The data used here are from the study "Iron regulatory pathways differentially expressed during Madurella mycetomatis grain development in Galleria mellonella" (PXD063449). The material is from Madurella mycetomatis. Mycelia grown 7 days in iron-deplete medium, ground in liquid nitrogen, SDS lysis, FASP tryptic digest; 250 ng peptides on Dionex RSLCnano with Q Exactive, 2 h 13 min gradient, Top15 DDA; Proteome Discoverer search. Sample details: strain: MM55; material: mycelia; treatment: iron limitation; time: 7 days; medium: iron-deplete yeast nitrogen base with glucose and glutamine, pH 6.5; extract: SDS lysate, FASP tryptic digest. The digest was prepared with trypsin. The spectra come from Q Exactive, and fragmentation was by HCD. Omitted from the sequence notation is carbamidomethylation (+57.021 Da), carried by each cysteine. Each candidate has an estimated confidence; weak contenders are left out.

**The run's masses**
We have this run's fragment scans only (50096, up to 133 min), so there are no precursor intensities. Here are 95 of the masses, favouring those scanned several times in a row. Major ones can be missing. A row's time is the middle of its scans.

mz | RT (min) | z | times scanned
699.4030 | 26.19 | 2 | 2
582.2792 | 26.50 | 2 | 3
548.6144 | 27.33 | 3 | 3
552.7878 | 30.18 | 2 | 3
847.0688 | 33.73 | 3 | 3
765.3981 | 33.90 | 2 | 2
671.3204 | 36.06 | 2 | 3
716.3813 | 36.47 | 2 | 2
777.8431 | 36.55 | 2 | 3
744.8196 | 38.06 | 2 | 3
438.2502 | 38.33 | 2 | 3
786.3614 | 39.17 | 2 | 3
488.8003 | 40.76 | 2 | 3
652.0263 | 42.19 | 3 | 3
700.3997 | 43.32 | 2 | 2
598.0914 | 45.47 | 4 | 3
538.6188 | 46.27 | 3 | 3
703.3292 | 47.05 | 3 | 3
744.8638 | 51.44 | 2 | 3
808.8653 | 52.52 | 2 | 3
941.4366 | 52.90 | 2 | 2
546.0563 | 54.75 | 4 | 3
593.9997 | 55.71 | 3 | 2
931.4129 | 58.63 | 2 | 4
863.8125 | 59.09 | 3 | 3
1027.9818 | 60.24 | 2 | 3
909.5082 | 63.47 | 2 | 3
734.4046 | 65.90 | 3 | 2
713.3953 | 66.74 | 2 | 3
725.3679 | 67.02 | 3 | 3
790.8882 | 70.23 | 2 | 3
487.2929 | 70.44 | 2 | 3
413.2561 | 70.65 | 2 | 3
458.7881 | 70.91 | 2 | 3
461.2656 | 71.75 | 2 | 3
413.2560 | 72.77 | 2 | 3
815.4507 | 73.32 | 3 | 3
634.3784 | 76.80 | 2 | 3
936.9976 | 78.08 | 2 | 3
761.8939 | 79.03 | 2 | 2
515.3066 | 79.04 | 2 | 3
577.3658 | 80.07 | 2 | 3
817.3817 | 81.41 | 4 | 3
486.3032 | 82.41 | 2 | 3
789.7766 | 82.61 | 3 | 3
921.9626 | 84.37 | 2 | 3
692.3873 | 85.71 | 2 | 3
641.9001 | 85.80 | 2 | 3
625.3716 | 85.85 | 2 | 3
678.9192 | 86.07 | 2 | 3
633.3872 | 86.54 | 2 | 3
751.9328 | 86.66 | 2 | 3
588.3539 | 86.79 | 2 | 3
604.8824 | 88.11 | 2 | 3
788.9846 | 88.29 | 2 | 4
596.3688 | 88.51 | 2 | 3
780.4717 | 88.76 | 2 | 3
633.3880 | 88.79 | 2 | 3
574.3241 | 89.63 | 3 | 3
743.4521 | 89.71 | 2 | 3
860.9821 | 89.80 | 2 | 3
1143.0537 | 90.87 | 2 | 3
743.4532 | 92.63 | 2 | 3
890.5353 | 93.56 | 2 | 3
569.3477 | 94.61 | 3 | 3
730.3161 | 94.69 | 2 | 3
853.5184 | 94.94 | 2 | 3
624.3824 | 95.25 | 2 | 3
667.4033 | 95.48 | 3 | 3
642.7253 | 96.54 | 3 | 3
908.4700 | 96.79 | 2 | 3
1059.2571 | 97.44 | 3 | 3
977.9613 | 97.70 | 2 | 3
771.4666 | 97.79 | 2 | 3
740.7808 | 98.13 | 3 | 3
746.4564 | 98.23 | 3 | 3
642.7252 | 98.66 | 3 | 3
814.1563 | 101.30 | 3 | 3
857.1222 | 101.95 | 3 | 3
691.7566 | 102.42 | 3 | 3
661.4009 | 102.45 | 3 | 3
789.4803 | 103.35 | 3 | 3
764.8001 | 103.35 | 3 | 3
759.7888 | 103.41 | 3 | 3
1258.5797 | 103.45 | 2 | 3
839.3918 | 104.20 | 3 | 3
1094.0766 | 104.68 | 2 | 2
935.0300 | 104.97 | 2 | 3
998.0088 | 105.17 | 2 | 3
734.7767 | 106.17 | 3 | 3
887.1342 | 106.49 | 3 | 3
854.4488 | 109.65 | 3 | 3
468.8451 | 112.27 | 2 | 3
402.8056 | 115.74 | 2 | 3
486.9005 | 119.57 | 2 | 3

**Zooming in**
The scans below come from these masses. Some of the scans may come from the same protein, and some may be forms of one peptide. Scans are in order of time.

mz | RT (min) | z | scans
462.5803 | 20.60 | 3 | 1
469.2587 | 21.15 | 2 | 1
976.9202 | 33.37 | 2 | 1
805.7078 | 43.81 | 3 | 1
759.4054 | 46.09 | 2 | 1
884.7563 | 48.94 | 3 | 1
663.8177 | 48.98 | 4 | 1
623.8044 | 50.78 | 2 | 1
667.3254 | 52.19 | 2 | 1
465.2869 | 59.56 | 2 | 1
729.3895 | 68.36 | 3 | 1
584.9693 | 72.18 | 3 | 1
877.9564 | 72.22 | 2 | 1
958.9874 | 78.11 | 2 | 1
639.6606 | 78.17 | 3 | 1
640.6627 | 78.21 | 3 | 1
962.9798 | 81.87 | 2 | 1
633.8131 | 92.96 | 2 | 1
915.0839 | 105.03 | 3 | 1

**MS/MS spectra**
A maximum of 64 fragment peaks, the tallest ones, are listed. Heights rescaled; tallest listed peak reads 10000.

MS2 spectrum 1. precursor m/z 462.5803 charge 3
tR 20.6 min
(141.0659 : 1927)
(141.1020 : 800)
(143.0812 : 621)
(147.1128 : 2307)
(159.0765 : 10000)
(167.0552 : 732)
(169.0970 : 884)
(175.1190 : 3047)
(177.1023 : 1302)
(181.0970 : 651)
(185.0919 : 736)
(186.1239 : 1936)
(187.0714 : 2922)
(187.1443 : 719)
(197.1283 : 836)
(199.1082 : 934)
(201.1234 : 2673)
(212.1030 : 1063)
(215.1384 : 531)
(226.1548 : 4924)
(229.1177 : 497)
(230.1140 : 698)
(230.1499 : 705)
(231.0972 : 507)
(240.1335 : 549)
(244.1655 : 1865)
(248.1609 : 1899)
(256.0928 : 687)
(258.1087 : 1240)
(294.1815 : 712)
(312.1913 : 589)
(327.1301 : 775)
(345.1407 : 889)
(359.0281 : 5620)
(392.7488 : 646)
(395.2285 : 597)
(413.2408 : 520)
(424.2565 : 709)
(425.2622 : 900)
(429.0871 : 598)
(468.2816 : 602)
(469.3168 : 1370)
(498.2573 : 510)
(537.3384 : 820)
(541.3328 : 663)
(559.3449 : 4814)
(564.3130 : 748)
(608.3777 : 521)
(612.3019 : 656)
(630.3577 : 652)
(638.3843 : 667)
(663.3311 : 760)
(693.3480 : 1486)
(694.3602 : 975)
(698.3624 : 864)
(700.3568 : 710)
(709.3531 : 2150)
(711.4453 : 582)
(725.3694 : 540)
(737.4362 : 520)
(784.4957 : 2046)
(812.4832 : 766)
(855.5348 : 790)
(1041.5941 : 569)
Peptide: DASAADAPKPTITK
Certainty: 0.99
From: Elongation factor 1-alpha (MMYC01_207694, A0A175VWA8)
Peak labels: y1 at 147.1128 | y2 at 248.1609 | y5 at 559.3449 | y7 at 784.4957 | y7++ at 392.7488 | y8 at 855.5348 | y10 at 1041.5941 | b2 at 187.0714 | b4 at 345.1407 | y2-H2O at 230.1499 | y5-H2O at 541.3328 | b3-H2O at 256.0928 | b4-H2O at 327.1301 | a2 at 159.0765 | int. ASA-H2O at 212.1030 | int. ASA at 230.1140 | int. AAD at 258.1087 | int. PTI-H2O at 294.1815 | int. PTI at 312.1913 | int. PTIT at 413.2408 | int. PKPT at 424.2565 | int. PKPTI at 537.3384 | int. PKPTIT at 638.3843

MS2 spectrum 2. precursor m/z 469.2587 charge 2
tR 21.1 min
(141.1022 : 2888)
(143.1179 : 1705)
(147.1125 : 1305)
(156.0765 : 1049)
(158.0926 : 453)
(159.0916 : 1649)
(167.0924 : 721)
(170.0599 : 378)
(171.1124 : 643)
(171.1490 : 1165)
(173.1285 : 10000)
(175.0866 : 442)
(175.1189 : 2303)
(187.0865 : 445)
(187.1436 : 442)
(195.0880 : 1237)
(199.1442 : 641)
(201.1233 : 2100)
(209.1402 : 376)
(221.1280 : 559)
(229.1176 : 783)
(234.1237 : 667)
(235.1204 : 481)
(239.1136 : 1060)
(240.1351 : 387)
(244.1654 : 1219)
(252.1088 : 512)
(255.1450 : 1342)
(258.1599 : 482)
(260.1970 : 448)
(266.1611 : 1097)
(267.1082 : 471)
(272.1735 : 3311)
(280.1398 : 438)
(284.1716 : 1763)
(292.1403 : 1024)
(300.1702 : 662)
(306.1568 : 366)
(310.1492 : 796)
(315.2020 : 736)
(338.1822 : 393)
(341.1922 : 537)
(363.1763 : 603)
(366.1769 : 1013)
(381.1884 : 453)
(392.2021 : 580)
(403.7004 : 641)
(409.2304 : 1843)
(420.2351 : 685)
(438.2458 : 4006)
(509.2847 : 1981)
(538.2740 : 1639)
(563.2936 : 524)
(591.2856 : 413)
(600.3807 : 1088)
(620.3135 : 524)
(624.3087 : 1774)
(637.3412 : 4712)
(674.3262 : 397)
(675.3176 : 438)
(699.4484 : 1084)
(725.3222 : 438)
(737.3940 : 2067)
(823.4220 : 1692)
Peptide: SILDAPGHK
Certainty: 0.99
From: Elongation factor 1-alpha (MMYC01_207694, A0A175VWA8)
Peak labels: y1 at 147.1125 | y2 at 284.1716 | y3 at 341.1922 | y4 at 438.2458 | y5 at 509.2847 | y5++ at 255.1450 | y6 at 624.3087 | y7 at 737.3940 | b2 at 201.1233 | y2-H2O at 266.1611 | y4-H2O at 420.2351 | a2 at 173.1285 | int. PGH at 292.1403 | int. APGH at 363.1763

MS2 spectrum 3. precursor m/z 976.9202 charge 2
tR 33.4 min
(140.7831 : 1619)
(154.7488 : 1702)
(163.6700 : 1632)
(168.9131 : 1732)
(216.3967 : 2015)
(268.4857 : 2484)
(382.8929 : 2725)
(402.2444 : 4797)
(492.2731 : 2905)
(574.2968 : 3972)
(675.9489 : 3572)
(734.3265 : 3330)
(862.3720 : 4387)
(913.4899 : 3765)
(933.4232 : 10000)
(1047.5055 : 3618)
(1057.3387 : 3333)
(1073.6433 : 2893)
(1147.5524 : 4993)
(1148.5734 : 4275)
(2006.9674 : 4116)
Peptide: GETEEEMTIAQCGDQVR
Certainty: 0.90
From: Elongation factor 1-alpha (MMYC01_207694, A0A175VWA8)
Peak labels: y3 at 402.2444 | y5 at 574.2968 | y6 at 734.3265 | y7 at 862.3720 | y8 at 933.4232 | y10 at 1147.5524

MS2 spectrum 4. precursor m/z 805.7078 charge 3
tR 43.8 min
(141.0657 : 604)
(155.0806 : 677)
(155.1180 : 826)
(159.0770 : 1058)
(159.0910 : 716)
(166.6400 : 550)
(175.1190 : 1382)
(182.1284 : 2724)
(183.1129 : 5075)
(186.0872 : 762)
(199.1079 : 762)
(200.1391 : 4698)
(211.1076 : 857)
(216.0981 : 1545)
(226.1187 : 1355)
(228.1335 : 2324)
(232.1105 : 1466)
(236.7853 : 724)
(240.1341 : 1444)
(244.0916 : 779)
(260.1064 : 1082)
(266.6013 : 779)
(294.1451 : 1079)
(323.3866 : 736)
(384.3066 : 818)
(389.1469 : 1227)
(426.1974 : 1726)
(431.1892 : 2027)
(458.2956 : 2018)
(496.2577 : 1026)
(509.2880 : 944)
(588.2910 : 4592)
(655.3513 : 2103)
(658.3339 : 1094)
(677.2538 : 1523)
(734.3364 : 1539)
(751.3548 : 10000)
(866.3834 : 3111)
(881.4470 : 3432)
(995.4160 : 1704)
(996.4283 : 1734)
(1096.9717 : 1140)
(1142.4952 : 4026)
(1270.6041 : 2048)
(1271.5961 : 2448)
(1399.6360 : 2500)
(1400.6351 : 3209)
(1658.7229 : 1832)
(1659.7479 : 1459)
Peptide: QVTGGAGSVCVEKFEDYPQMGR
Certainty: 0.90
From: Elongation factor 1-alpha (MMYC01_207694, A0A175VWA8)
Peak labels: y1 at 175.1190 | y5 at 588.2910 | y6 at 751.3548 | y7 at 866.3834 | y8 at 995.4160 | y9 at 1142.4952 | y10 at 1270.6041 | y11 at 1399.6360 | y13 at 1658.7229 | b2 at 228.1335 | y6-NH3 at 734.3364 | b2-NH3 at 211.1076 | b5-NH3 at 426.1974 | b6-H2O at 496.2577 | a2 at 200.1391 | int. TG-H2O at 141.0657 | int. TG at 159.0770 | int. GGA at 186.0872 | int. TGG at 216.0981 | int. PQ at 226.1187 | int. VC-CO at 232.1105 | int. VC at 260.1064 | int. CVE at 389.1469 | y11 isotope at 1400.6351

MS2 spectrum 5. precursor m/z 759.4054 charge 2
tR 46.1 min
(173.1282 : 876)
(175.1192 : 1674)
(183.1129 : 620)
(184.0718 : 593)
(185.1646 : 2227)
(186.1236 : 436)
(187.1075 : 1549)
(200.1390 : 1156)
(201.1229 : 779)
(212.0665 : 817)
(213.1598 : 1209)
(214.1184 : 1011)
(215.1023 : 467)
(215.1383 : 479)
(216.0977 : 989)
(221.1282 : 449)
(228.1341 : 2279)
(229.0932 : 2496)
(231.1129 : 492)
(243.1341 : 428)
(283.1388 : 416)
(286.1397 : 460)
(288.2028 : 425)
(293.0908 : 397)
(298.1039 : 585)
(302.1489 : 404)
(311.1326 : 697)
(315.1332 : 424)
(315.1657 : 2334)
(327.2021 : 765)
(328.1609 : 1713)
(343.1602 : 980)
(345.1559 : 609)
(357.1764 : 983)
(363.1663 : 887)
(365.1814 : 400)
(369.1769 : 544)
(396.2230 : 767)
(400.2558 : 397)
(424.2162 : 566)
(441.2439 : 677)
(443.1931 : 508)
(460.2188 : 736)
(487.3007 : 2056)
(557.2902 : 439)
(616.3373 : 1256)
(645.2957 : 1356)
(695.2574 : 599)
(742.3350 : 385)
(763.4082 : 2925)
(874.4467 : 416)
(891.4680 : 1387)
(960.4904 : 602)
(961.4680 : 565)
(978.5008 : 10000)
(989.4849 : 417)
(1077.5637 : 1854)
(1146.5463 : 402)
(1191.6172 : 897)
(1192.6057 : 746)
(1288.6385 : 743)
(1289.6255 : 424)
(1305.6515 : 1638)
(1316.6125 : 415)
Peptide: LVNNVSQFEAQIR
Certainty: 0.99
From: Elongation factor 1-alpha (MMYC01_207694, A0A175VWA8)
Peak labels: y1 at 175.1192 | y2 at 288.2028 | y4 at 487.3007 | y5 at 616.3373 | y6 at 763.4082 | y7 at 891.4680 | y8 at 978.5008 | y9 at 1077.5637 | y10 at 1191.6172 | y11 at 1305.6515 | b2 at 213.1598 | b3 at 327.2021 | b4 at 441.2439 | y7-NH3 at 874.4467 | y8-H2O at 960.4904 | y8-NH3 at 961.4680 | y11-NH3 at 1288.6385 | b4-NH3 at 424.2162 | a2 at 185.1646 | int. VN-CO at 186.1236 | int. VS at 187.1075 | int. VN at 214.1184 | int. SQ at 216.0977 | int. NN at 229.0932 | int. VSQ at 315.1657 | int. VNN at 328.1609 | int. SQF-H2O at 345.1559 | int. SQF at 363.1663

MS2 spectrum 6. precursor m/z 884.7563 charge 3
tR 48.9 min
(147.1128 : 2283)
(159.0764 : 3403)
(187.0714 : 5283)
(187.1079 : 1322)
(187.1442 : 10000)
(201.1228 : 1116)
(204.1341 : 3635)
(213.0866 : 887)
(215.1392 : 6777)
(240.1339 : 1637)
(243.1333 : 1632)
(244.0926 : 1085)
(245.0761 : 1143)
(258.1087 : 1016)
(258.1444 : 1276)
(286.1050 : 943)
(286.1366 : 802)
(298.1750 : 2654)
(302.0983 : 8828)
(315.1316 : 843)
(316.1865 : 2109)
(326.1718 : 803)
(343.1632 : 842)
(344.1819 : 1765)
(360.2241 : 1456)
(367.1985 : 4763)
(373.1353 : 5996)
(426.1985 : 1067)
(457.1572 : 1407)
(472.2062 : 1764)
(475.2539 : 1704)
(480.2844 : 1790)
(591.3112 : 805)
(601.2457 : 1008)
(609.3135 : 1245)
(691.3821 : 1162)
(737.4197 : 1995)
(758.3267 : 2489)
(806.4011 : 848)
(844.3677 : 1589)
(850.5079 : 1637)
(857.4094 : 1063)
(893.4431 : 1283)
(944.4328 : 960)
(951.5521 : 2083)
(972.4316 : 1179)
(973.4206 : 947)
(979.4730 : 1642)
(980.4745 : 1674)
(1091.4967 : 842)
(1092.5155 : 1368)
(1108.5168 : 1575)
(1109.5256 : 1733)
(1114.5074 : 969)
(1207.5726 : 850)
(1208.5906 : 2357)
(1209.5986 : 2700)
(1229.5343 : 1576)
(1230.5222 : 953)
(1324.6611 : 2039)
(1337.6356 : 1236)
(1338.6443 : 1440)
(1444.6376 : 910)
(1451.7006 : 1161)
Peptide: DADAVEKDQAADVDEETLKEIYGK
Certainty: 0.99
From: Elongation factor 1-alpha (MMYC01_207694, A0A175VWA8)
Peak labels: y1 at 147.1128 | y2 at 204.1341 | y3 at 367.1985 | y4 at 480.2844 | y6 at 737.4197 | y7 at 850.5079 | y8 at 951.5521 | y11 at 1324.6611 | b2 at 187.0714 | b3 at 302.0983 | b4 at 373.1353 | b5 at 472.2062 | b6 at 601.2457 | b8 at 844.3677 | b9 at 972.4316 | b11 at 1114.5074 | b12 at 1229.5343 | y2-NH3 at 187.1079 | y5-H2O at 591.3112 | a2 at 159.0764 | a9 at 944.4328 | int. TL-CO at 187.1442 | int. TL at 215.1392 | int. EK-H2O at 240.1339 | int. EI at 243.1333 | int. DQ at 244.0926 | int. DE at 245.0761 | int. ADA at 258.1087 | int. EK at 258.1444 | int. DQA at 315.1316 | int. ETL-H2O at 326.1718 | int. ETL at 344.1819

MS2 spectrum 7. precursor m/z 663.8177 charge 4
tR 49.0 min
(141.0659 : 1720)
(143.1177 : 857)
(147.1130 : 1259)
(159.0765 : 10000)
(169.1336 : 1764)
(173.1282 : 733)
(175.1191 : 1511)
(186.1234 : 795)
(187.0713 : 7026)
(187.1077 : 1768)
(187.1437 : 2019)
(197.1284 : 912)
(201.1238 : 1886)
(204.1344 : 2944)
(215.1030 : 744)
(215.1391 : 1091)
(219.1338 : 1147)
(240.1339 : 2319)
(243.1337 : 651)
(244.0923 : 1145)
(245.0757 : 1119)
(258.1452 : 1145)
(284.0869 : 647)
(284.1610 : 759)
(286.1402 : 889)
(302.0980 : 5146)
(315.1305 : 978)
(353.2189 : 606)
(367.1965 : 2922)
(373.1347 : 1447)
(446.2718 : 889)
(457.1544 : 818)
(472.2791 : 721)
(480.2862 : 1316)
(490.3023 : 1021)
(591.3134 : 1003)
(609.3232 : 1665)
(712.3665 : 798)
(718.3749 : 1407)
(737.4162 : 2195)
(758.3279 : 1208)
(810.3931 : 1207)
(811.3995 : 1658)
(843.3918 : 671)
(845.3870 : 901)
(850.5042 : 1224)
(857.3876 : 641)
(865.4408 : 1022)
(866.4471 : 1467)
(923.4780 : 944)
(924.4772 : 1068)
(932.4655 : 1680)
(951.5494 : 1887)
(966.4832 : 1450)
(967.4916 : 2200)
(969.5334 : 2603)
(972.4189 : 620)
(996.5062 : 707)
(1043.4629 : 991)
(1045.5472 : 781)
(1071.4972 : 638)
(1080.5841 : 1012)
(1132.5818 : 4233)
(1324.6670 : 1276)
The same neutral mass as scan 6, in a different charge state and at about the same time. Shared peaks include scan 6's y1, y2, y3, y4, y6, y7, y8 and y11.
Peptide: DADAVEKDQAADVDEETLKEIYGK
Certainty: 0.99
From: Elongation factor 1-alpha (MMYC01_207694, A0A175VWA8)
Peak labels: y1 at 147.1130 | y2 at 204.1344 | y3 at 367.1965 | y4 at 480.2862 | y5 at 609.3232 | y6 at 737.4162 | y7 at 850.5042 | y8 at 951.5494 | y9 at 1080.5841 | y11 at 1324.6670 | y12++ at 712.3665 | b2 at 187.0713 | b3 at 302.0980 | b4 at 373.1347 | b9 at 972.4189 | b10 at 1043.4629 | y2-H2O at 186.1234 | y2-NH3 at 187.1077 | y5-H2O at 591.3134 | b3-H2O at 284.0869 | a2 at 159.0765 | int. TL-CO at 187.1437 | int. TL-H2O at 197.1284 | int. DV at 215.1030 | int. TL at 215.1391 | int. EK-H2O at 240.1339 | int. EI at 243.1337 | int. DQ at 244.0923 | int. DE at 245.0757 | int. EK at 258.1452 | int. DAV at 286.1402 | int. DQA at 315.1305 | int. ETLK at 472.2791

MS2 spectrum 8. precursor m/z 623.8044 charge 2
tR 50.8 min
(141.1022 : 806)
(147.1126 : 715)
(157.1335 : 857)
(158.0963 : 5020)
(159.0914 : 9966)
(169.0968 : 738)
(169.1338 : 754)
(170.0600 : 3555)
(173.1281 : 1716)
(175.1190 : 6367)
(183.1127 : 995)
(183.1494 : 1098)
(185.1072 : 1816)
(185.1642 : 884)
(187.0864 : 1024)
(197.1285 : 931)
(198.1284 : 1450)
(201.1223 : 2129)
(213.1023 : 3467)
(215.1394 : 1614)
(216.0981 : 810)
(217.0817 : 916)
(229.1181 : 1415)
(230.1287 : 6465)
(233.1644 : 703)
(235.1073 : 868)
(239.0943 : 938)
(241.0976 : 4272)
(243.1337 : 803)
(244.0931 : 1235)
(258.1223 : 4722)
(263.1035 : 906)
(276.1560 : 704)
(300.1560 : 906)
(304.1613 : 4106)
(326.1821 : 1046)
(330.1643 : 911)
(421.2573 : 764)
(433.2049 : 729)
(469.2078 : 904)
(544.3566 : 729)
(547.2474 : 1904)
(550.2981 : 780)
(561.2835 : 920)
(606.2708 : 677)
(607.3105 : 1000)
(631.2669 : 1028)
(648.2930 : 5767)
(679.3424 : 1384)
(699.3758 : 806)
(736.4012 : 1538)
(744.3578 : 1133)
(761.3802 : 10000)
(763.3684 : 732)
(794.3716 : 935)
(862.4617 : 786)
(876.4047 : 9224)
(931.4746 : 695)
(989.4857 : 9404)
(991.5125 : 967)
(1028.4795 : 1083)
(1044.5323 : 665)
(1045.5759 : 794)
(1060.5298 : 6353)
Peptide: WALDLTNEER
Certainty: 0.99
From: Elongation factor 1-alpha (MMYC01_207694, A0A175VWA8)
Peak labels: y1 at 175.1190 | y2 at 304.1613 | y3 at 433.2049 | y4 at 547.2474 | y5 at 648.2930 | y6 at 761.3802 | y7 at 876.4047 | y8 at 989.4857 | y9 at 1060.5298 | b2 at 258.1223 | y5-NH3 at 631.2669 | y6-NH3 at 744.3578 | a2 at 230.1287 | int. LT-H2O at 197.1285 | int. LD-CO at 201.1223 | int. LT at 215.1394 | int. TN at 216.0981 | int. LD at 229.1181 | int. NE at 244.0931 | int. ALD at 300.1560 | int. DLT at 330.1643 | immonium W at 159.0914

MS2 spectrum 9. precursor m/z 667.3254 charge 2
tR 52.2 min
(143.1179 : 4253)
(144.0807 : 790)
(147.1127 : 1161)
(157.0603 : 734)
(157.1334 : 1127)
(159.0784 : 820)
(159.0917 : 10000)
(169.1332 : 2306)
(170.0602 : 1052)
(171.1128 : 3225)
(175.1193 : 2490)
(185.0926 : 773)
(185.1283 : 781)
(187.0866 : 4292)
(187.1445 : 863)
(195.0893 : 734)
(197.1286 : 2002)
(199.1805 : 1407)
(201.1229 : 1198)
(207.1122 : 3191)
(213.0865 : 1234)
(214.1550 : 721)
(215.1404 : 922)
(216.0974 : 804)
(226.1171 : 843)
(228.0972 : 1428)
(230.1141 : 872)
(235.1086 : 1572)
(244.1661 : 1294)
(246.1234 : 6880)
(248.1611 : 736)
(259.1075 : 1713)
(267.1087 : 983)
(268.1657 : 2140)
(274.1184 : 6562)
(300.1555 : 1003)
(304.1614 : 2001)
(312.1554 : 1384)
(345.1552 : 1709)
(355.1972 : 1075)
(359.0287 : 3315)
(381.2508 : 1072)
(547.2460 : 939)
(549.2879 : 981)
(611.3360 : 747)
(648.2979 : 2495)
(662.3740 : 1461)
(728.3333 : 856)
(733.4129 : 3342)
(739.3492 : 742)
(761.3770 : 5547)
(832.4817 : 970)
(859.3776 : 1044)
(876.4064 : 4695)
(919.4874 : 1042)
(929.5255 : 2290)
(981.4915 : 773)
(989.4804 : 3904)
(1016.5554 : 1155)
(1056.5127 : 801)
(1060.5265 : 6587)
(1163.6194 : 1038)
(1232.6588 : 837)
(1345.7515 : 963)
Against scan 8, this peptide measures about 87.04 Da heavier. Shared peaks include scan 8's y1, y2, y4, y5, y6, y7, y8 and y9. Moved by the same mass: scan 8's b2 to 345.1552 (b3 here).
Peptide: SWALDLTNEER
Certainty: 0.99
From: Elongation factor 1-alpha (MMYC01_207694, A0A175VWA8)
Peak labels: y1 at 175.1193 | y2 at 304.1614 | y4 at 547.2460 | y5 at 648.2979 | y6 at 761.3770 | y7 at 876.4064 | y8 at 989.4804 | y9 at 1060.5265 | b2 at 274.1184 | b3 at 345.1552 | y7-NH3 at 859.3776 | a2 at 246.1234 | int. AL-CO at 157.1334 | int. AL at 185.1283 | int. LT-CO at 187.1445 | int. LT-H2O at 197.1286 | int. LT at 215.1404 | int. TN at 216.0974 | int. ALD at 300.1555 | immonium W at 159.0917

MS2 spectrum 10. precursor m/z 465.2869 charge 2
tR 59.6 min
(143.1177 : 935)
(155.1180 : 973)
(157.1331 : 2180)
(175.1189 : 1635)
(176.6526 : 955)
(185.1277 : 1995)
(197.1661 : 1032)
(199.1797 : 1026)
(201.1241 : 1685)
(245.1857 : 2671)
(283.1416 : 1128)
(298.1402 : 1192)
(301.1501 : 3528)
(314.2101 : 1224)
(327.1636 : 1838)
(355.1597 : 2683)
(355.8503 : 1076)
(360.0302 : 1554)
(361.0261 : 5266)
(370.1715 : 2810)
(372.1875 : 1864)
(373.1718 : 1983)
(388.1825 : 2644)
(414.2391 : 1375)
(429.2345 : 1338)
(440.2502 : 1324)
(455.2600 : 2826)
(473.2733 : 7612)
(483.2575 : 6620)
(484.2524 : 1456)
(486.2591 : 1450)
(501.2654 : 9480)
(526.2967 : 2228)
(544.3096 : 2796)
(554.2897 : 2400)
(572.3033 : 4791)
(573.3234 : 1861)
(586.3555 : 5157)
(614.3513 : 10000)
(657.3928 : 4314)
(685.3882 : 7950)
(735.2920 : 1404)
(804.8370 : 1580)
Peptide: KGDSIIAIL
Certainty: 0.98
From: Elongation factor 1-alpha (MMYC01_207694, A0A175VWA8)
Peak labels: y2 at 245.1857 | b3 at 301.1501 | b4 at 388.1825 | b5 at 501.2654 | b6 at 614.3513 | b7 at 685.3882 | b3-H2O at 283.1416 | b4-H2O at 370.1715 | b5-H2O at 483.2575 | a5 at 473.2733 | a6 at 586.3555 | a7 at 657.3928 | int. SII at 314.2101 | int. GDSI at 373.1718 | int. DSII at 429.2345

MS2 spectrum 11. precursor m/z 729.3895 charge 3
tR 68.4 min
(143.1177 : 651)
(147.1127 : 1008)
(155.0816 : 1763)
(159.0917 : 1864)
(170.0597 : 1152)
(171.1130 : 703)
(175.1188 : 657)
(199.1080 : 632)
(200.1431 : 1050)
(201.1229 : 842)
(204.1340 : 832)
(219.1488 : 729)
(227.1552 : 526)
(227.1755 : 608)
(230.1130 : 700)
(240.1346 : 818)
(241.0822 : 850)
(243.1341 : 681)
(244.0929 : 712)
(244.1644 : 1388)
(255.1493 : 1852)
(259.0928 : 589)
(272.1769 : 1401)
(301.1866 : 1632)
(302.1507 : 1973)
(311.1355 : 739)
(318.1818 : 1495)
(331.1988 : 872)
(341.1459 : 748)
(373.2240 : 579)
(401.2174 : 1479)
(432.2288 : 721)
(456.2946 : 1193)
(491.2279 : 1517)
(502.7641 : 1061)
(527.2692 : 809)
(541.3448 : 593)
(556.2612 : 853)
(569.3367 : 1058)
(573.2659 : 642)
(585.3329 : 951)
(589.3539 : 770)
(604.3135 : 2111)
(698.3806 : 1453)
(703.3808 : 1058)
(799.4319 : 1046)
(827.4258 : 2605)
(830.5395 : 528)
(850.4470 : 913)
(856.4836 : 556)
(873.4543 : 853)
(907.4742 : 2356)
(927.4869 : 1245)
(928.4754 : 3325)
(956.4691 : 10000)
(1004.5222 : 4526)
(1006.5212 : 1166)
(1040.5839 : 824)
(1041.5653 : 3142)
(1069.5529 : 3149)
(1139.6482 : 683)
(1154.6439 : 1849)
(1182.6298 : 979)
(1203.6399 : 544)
Peptide: LRGIEEEEILPGFVLCSPK
Certainty: 0.99
From: Elongation factor 1-alpha (MMYC01_207694, A0A175VWA8)
Peak labels: y1 at 147.1127 | y2 at 244.1644 | y3 at 331.1988 | y4 at 491.2279 | y5 at 604.3135 | y6 at 703.3808 | y7 at 850.4470 | y8 at 907.4742 | y9 at 1004.5222 | y9++ at 502.7641 | b5 at 569.3367 | b6 at 698.3806 | b7 at 827.4258 | b8 at 956.4691 | b9 at 1069.5529 | b10 at 1182.6298 | b16++ at 928.4754 | a5 at 541.3448 | a7 at 799.4319 | a10 at 1154.6439 | int. GI-CO at 143.1177 | int. PG at 155.0816 | int. GI at 171.1130 | int. IL at 227.1755 | int. EE-H2O at 241.0822 | int. IE at 243.1341 | int. EE at 259.0928 | int. PGF at 302.1507 | int. PGFV at 401.2174

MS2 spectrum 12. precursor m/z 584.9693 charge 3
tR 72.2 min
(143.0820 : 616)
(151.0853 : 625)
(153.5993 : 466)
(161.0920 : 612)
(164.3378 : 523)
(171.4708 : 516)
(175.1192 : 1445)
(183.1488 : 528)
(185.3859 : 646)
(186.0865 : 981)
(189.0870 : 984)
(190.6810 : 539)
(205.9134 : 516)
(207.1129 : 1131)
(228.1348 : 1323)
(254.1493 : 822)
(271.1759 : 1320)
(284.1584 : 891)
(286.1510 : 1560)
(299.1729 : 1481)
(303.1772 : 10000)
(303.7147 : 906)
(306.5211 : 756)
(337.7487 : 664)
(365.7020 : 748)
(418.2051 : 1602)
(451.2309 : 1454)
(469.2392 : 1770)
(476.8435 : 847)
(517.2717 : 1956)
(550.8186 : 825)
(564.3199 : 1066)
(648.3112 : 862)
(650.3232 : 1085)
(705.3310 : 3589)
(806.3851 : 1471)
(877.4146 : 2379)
Peptide: STLGGAILYATGMVDQR
Certainty: 0.99
From: Elongation factor 1-alpha (MMYC01_207694, A0A175VWA8)
Peak labels: y1 at 175.1192 | y2 at 303.1772 | y3 at 418.2051 | y4 at 517.2717 | y5 at 648.3112 | y6 at 705.3310 | y7 at 806.3851 | y8 at 877.4146 | b2 at 189.0870 | y2-NH3 at 286.1510 | b3-H2O at 284.1584 | b6-H2O at 469.2392 | a2 at 161.0920 | int. GGA at 186.0865 | int. LGG at 228.1348 | int. LGGA at 299.1729

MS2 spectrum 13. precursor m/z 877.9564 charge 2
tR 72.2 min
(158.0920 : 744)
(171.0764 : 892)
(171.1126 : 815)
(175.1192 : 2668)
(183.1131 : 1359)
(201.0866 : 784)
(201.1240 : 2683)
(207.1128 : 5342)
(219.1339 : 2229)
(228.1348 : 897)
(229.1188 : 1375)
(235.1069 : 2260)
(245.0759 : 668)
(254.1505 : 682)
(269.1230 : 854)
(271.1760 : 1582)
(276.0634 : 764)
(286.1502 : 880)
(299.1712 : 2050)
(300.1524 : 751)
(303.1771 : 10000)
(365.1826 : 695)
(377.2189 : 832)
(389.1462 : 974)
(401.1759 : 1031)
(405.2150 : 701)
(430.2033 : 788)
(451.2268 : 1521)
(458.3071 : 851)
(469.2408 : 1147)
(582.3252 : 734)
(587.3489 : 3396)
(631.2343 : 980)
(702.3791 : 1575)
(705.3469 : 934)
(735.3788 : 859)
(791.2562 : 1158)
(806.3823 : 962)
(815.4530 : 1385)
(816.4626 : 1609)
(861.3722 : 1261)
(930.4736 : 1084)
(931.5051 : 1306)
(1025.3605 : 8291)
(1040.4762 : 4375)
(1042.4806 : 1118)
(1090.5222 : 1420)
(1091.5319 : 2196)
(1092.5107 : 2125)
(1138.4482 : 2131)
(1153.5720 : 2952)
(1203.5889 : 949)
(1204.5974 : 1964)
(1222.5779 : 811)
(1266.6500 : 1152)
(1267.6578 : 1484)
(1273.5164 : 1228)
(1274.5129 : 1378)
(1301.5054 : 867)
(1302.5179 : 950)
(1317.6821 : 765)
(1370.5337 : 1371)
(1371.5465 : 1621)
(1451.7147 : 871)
Peptide: STLGGAILYATGMVDQR via the M+2 peak
Certainty: 0.99
From: Elongation factor 1-alpha (MMYC01_207694, A0A175VWA8)
Peak labels: y1 at 175.1192 | y2 at 303.1771 | y6 at 705.3469 | y7 at 806.3823 | y9 at 1040.4762 | y10 at 1153.5720 | y11 at 1266.6500 | y14 at 1451.7147 | y1-NH3 at 158.0920 | y2-NH3 at 286.1502 | y3-NH3 at 401.1759 | y8-H2O++ at 430.2033 | b2-H2O at 171.0764 | b6-H2O at 469.2408 | b7-H2O at 582.3252 | b14-H2O at 1317.6821 | int. LGG at 228.1348 | int. LGGA at 299.1712 | y11 isotope at 1267.6578

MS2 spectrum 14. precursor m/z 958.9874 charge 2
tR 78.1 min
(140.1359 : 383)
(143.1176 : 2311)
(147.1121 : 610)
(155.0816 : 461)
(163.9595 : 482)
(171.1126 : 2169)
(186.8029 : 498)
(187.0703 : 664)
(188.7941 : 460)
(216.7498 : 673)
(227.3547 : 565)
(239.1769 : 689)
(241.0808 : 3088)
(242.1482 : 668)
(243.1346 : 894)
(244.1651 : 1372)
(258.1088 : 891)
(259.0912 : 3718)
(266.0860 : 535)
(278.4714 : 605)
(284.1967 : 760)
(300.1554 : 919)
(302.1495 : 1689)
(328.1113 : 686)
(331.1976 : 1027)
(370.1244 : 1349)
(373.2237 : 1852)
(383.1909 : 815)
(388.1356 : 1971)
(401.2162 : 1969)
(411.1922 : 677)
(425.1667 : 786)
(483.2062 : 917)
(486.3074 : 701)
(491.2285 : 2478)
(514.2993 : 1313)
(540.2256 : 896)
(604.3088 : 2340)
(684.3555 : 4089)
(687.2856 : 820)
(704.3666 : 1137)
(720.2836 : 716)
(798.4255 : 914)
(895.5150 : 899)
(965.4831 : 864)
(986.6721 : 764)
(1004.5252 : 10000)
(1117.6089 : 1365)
Compared with scan 11, this peptide measures about 269.19 Da lighter. The peaks in common include that scan's y1, y2, y3, y4, y5 and y9. Shifted by that mass: scan 11's b5 to 300.1554 (b3 here), b8 to 687.2856 (b6 here).
Peptide: GIEEEEILPGFVLCSPK
Certainty: 0.99
From: Elongation factor 1-alpha (MMYC01_207694, A0A175VWA8)
Peak labels: y1 at 147.1121 | y2 at 244.1651 | y3 at 331.1976 | y4 at 491.2285 | y5 at 604.3088 | y9 at 1004.5252 | y10 at 1117.6089 | b2 at 171.1126 | b3 at 300.1554 | b6 at 687.2856 | b4-H2O at 411.1922 | b5-H2O at 540.2256 | a2 at 143.1176 | int. PG at 155.0816 | int. EE-H2O at 241.0808 | int. IE at 243.1346 | int. EE at 259.0912 | int. PGF at 302.1495 | int. EEE-H2O at 370.1244 | int. EEE at 388.1356 | int. PGFV at 401.2162 | int. PGFVL at 514.2993

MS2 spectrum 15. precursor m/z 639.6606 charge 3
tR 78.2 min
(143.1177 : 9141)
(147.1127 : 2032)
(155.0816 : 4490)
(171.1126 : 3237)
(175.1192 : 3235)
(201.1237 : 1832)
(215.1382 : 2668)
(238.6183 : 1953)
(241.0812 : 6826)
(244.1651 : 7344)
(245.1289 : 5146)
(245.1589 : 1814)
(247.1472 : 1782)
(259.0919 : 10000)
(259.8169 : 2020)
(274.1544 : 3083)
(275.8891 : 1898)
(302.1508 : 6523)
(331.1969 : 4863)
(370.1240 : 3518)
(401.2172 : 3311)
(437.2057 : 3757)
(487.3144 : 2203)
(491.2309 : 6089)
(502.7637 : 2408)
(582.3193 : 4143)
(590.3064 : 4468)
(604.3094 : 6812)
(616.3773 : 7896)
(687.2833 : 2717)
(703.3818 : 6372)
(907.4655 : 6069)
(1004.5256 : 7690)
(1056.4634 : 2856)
Same neutral mass as scan 14, in a different charge state and at about the same time. The peaks in common include scan 14's b2, b6, y1, y2, y3, y4, y5 and y9.
Peptide: GIEEEEILPGFVLCSPK
Certainty: 0.99
From: Elongation factor 1-alpha (MMYC01_207694, A0A175VWA8)
Peak labels: y1 at 147.1127 | y2 at 244.1651 | y3 at 331.1969 | y4 at 491.2309 | y5 at 604.3094 | y6 at 703.3818 | y8 at 907.4655 | y9 at 1004.5256 | y9++ at 502.7637 | b2 at 171.1126 | b6 at 687.2833 | a2 at 143.1177 | int. PG at 155.0816 | int. EE-H2O at 241.0812 | int. EE at 259.0919 | int. PGF at 302.1508 | int. PGFV at 401.2172

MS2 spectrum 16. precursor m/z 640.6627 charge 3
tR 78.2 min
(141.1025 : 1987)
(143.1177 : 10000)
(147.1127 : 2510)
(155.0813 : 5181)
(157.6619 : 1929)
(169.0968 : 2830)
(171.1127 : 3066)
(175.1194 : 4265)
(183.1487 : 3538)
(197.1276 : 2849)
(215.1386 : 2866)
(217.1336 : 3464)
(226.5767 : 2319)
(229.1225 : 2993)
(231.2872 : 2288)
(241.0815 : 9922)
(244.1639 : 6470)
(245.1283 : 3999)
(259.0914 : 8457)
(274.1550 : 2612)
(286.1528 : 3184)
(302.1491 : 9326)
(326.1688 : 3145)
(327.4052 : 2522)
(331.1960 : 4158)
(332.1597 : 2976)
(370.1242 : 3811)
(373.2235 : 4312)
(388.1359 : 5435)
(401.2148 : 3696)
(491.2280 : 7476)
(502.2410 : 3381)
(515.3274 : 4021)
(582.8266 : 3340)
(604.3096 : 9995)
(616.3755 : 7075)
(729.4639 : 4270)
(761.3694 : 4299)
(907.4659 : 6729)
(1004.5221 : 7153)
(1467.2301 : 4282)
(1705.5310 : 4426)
Peptide: GIEEEEILPGFVLCSPK via the M+3 peak
Certainty: 0.99
From: Elongation factor 1-alpha (MMYC01_207694, A0A175VWA8)
Peak labels: y1 at 147.1127 | y2 at 244.1639 | y3 at 331.1960 | y4 at 491.2280 | y5 at 604.3096 | y8 at 907.4659 | y9 at 1004.5221 | b2 at 171.1127 | a2 at 143.1177 | int. PGF at 302.1491 | int. EEE-H2O at 370.1242 | int. EEE at 388.1359 | int. PGFV at 401.2148

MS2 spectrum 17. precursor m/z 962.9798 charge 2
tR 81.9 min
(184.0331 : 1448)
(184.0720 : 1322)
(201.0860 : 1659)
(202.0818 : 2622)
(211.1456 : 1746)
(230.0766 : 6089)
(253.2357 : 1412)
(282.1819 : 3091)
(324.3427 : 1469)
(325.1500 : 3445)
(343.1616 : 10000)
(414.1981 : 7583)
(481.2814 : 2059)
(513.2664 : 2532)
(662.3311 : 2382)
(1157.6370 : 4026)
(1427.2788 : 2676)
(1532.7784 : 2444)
Peptide: NDIFFMPIAAQQTMGIK
Certainty: 0.60
Alternatives: none of these [0.40]
From: Elongation factor 1-alpha (MMYC01_207694, A0A175VWA8), if the peptide is right
Peak labels: y11 at 1157.6370 | b2 at 230.0766 | b3 at 343.1616 | b3-H2O at 325.1500 | a2 at 202.0818 | int. PI at 211.1456 | int. PIA at 282.1819

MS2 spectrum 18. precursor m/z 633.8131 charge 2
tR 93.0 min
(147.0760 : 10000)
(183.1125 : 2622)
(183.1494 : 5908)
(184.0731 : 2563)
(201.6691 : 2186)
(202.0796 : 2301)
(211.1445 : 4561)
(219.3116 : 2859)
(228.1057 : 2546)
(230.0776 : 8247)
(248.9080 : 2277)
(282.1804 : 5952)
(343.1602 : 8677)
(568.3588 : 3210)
Peptide: NDIFFMPIAAQ
Certainty: 0.60
Alternatives: none of these [0.40]
From: Elongation factor 1-alpha (MMYC01_207694, A0A175VWA8), if the peptide is right
Peak labels: y1 at 147.0760 | b2 at 230.0776 | b3 at 343.1602 | a2 at 202.0796 | int. PI-CO at 183.1494 | int. PI at 211.1445 | int. PIA at 282.1804

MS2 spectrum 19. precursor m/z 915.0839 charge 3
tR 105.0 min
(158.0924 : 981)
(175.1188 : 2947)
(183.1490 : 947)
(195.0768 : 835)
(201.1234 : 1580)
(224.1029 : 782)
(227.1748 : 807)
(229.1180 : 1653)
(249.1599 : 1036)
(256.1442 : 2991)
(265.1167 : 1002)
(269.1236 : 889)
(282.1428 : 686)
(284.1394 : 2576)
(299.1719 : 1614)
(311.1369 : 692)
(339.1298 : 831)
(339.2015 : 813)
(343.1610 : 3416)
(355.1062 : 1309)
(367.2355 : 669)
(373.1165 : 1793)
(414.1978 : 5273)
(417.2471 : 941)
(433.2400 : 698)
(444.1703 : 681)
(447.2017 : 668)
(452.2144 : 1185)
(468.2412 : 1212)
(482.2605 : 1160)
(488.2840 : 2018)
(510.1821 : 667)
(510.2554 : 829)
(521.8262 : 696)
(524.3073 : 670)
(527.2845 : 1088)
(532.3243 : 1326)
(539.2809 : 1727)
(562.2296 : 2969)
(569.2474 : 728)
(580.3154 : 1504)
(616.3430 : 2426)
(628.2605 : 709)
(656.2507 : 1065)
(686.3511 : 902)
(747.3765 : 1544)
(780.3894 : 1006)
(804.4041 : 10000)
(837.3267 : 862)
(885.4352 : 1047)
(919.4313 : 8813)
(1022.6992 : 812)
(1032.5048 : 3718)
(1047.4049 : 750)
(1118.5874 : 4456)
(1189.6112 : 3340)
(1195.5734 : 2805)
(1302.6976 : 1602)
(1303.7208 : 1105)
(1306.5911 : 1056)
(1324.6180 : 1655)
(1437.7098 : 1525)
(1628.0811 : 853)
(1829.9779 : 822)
Peptide: ETCPWYDGPSLLEYLDGMQALER
Certainty: 0.99
From: Elongation factor 1-alpha (MMYC01_207694, A0A175VWA8)
Peak labels: y1 at 175.1188 | y3 at 417.2471 | y4 at 488.2840 | y5 at 616.3430 | y6 at 747.3765 | y7 at 804.4041 | y8 at 919.4313 | y9 at 1032.5048 | y10 at 1195.5734 | y11 at 1324.6180 | y12 at 1437.7098 | b6 at 837.3267 | y1-NH3 at 158.0924 | y11-H2O at 1306.5911 | b3-H2O at 373.1165 | b5-H2O at 656.2507 | int. SL at 201.1234 | int. LL at 227.1748 | int. PW-CO at 256.1442 | int. PW at 284.1394 | int. CPW at 444.1703 | int. PWY at 447.2017 | int. PWYD at 562.2296
Likely also present: DLNALLAPIQEAFQASK, 2+, precursor 914.99. Ions: b2 at 229.1180 | b3 at 343.1610 | b4 at 414.1978 | y4 at 433.2400 | b5 at 527.2845 | y7 at 780.3894 | y10 at 1118.5874

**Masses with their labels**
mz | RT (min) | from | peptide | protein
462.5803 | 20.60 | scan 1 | DASAADAPKPTITK | Elongation factor 1-alpha (A0A175VWA8)
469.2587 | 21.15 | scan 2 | SILDAPGHK | Elongation factor 1-alpha (A0A175VWA8)
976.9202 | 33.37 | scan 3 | GETEEEMTIAQCGDQVR | Elongation factor 1-alpha (A0A175VWA8)
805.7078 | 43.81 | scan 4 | QVTGGAGSVCVEKFEDYPQMGR | Elongation factor 1-alpha (A0A175VWA8)
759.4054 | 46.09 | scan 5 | LVNNVSQFEAQIR | Elongation factor 1-alpha (A0A175VWA8)
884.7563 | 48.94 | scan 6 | DADAVEKDQAADVDEETLKEIYGK | Elongation factor 1-alpha (A0A175VWA8)
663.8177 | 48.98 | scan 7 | DADAVEKDQAADVDEETLKEIYGK | Elongation factor 1-alpha (A0A175VWA8)
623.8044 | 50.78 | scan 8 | WALDLTNEER | Elongation factor 1-alpha (A0A175VWA8)
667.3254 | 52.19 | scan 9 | SWALDLTNEER | Elongation factor 1-alpha (A0A175VWA8)
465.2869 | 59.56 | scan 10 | KGDSIIAIL | Elongation factor 1-alpha (A0A175VWA8)
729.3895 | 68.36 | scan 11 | LRGIEEEEILPGFVLCSPK | Elongation factor 1-alpha (A0A175VWA8)
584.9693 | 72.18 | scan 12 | STLGGAILYATGMVDQR | Elongation factor 1-alpha (A0A175VWA8)
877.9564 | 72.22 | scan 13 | STLGGAILYATGMVDQR via the M+2 peak | Elongation factor 1-alpha (A0A175VWA8)
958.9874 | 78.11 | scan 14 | GIEEEEILPGFVLCSPK | Elongation factor 1-alpha (A0A175VWA8)
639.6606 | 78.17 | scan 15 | GIEEEEILPGFVLCSPK | Elongation factor 1-alpha (A0A175VWA8)
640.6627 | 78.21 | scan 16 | GIEEEEILPGFVLCSPK via the M+3 peak | Elongation factor 1-alpha (A0A175VWA8)
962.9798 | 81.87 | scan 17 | NDIFFMPIAAQQTMGIK (uncertain) | Elongation factor 1-alpha (A0A175VWA8), if the peptide is right
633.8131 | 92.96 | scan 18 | NDIFFMPIAAQ (uncertain) | Elongation factor 1-alpha (A0A175VWA8), if the peptide is right
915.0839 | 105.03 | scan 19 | ETCPWYDGPSLLEYLDGMQALER | Elongation factor 1-alpha (A0A175VWA8)

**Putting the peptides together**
- Scans 1, 2, 3, 4, 5, 6, 7, 8, 9, 10, 11, 12, 13, 14, 15, 16 and 19: 13 peptides of Elongation factor 1-alpha (MMYC01_207694, A0A175VWA8). These scans cover residues 140-153, 248-271, 287-303, 323-333, 354-362, 475-497, 549-565, 568-586, 588-600 and 651-681 of its 689 residues. Scans 17 and 18 may belong here too.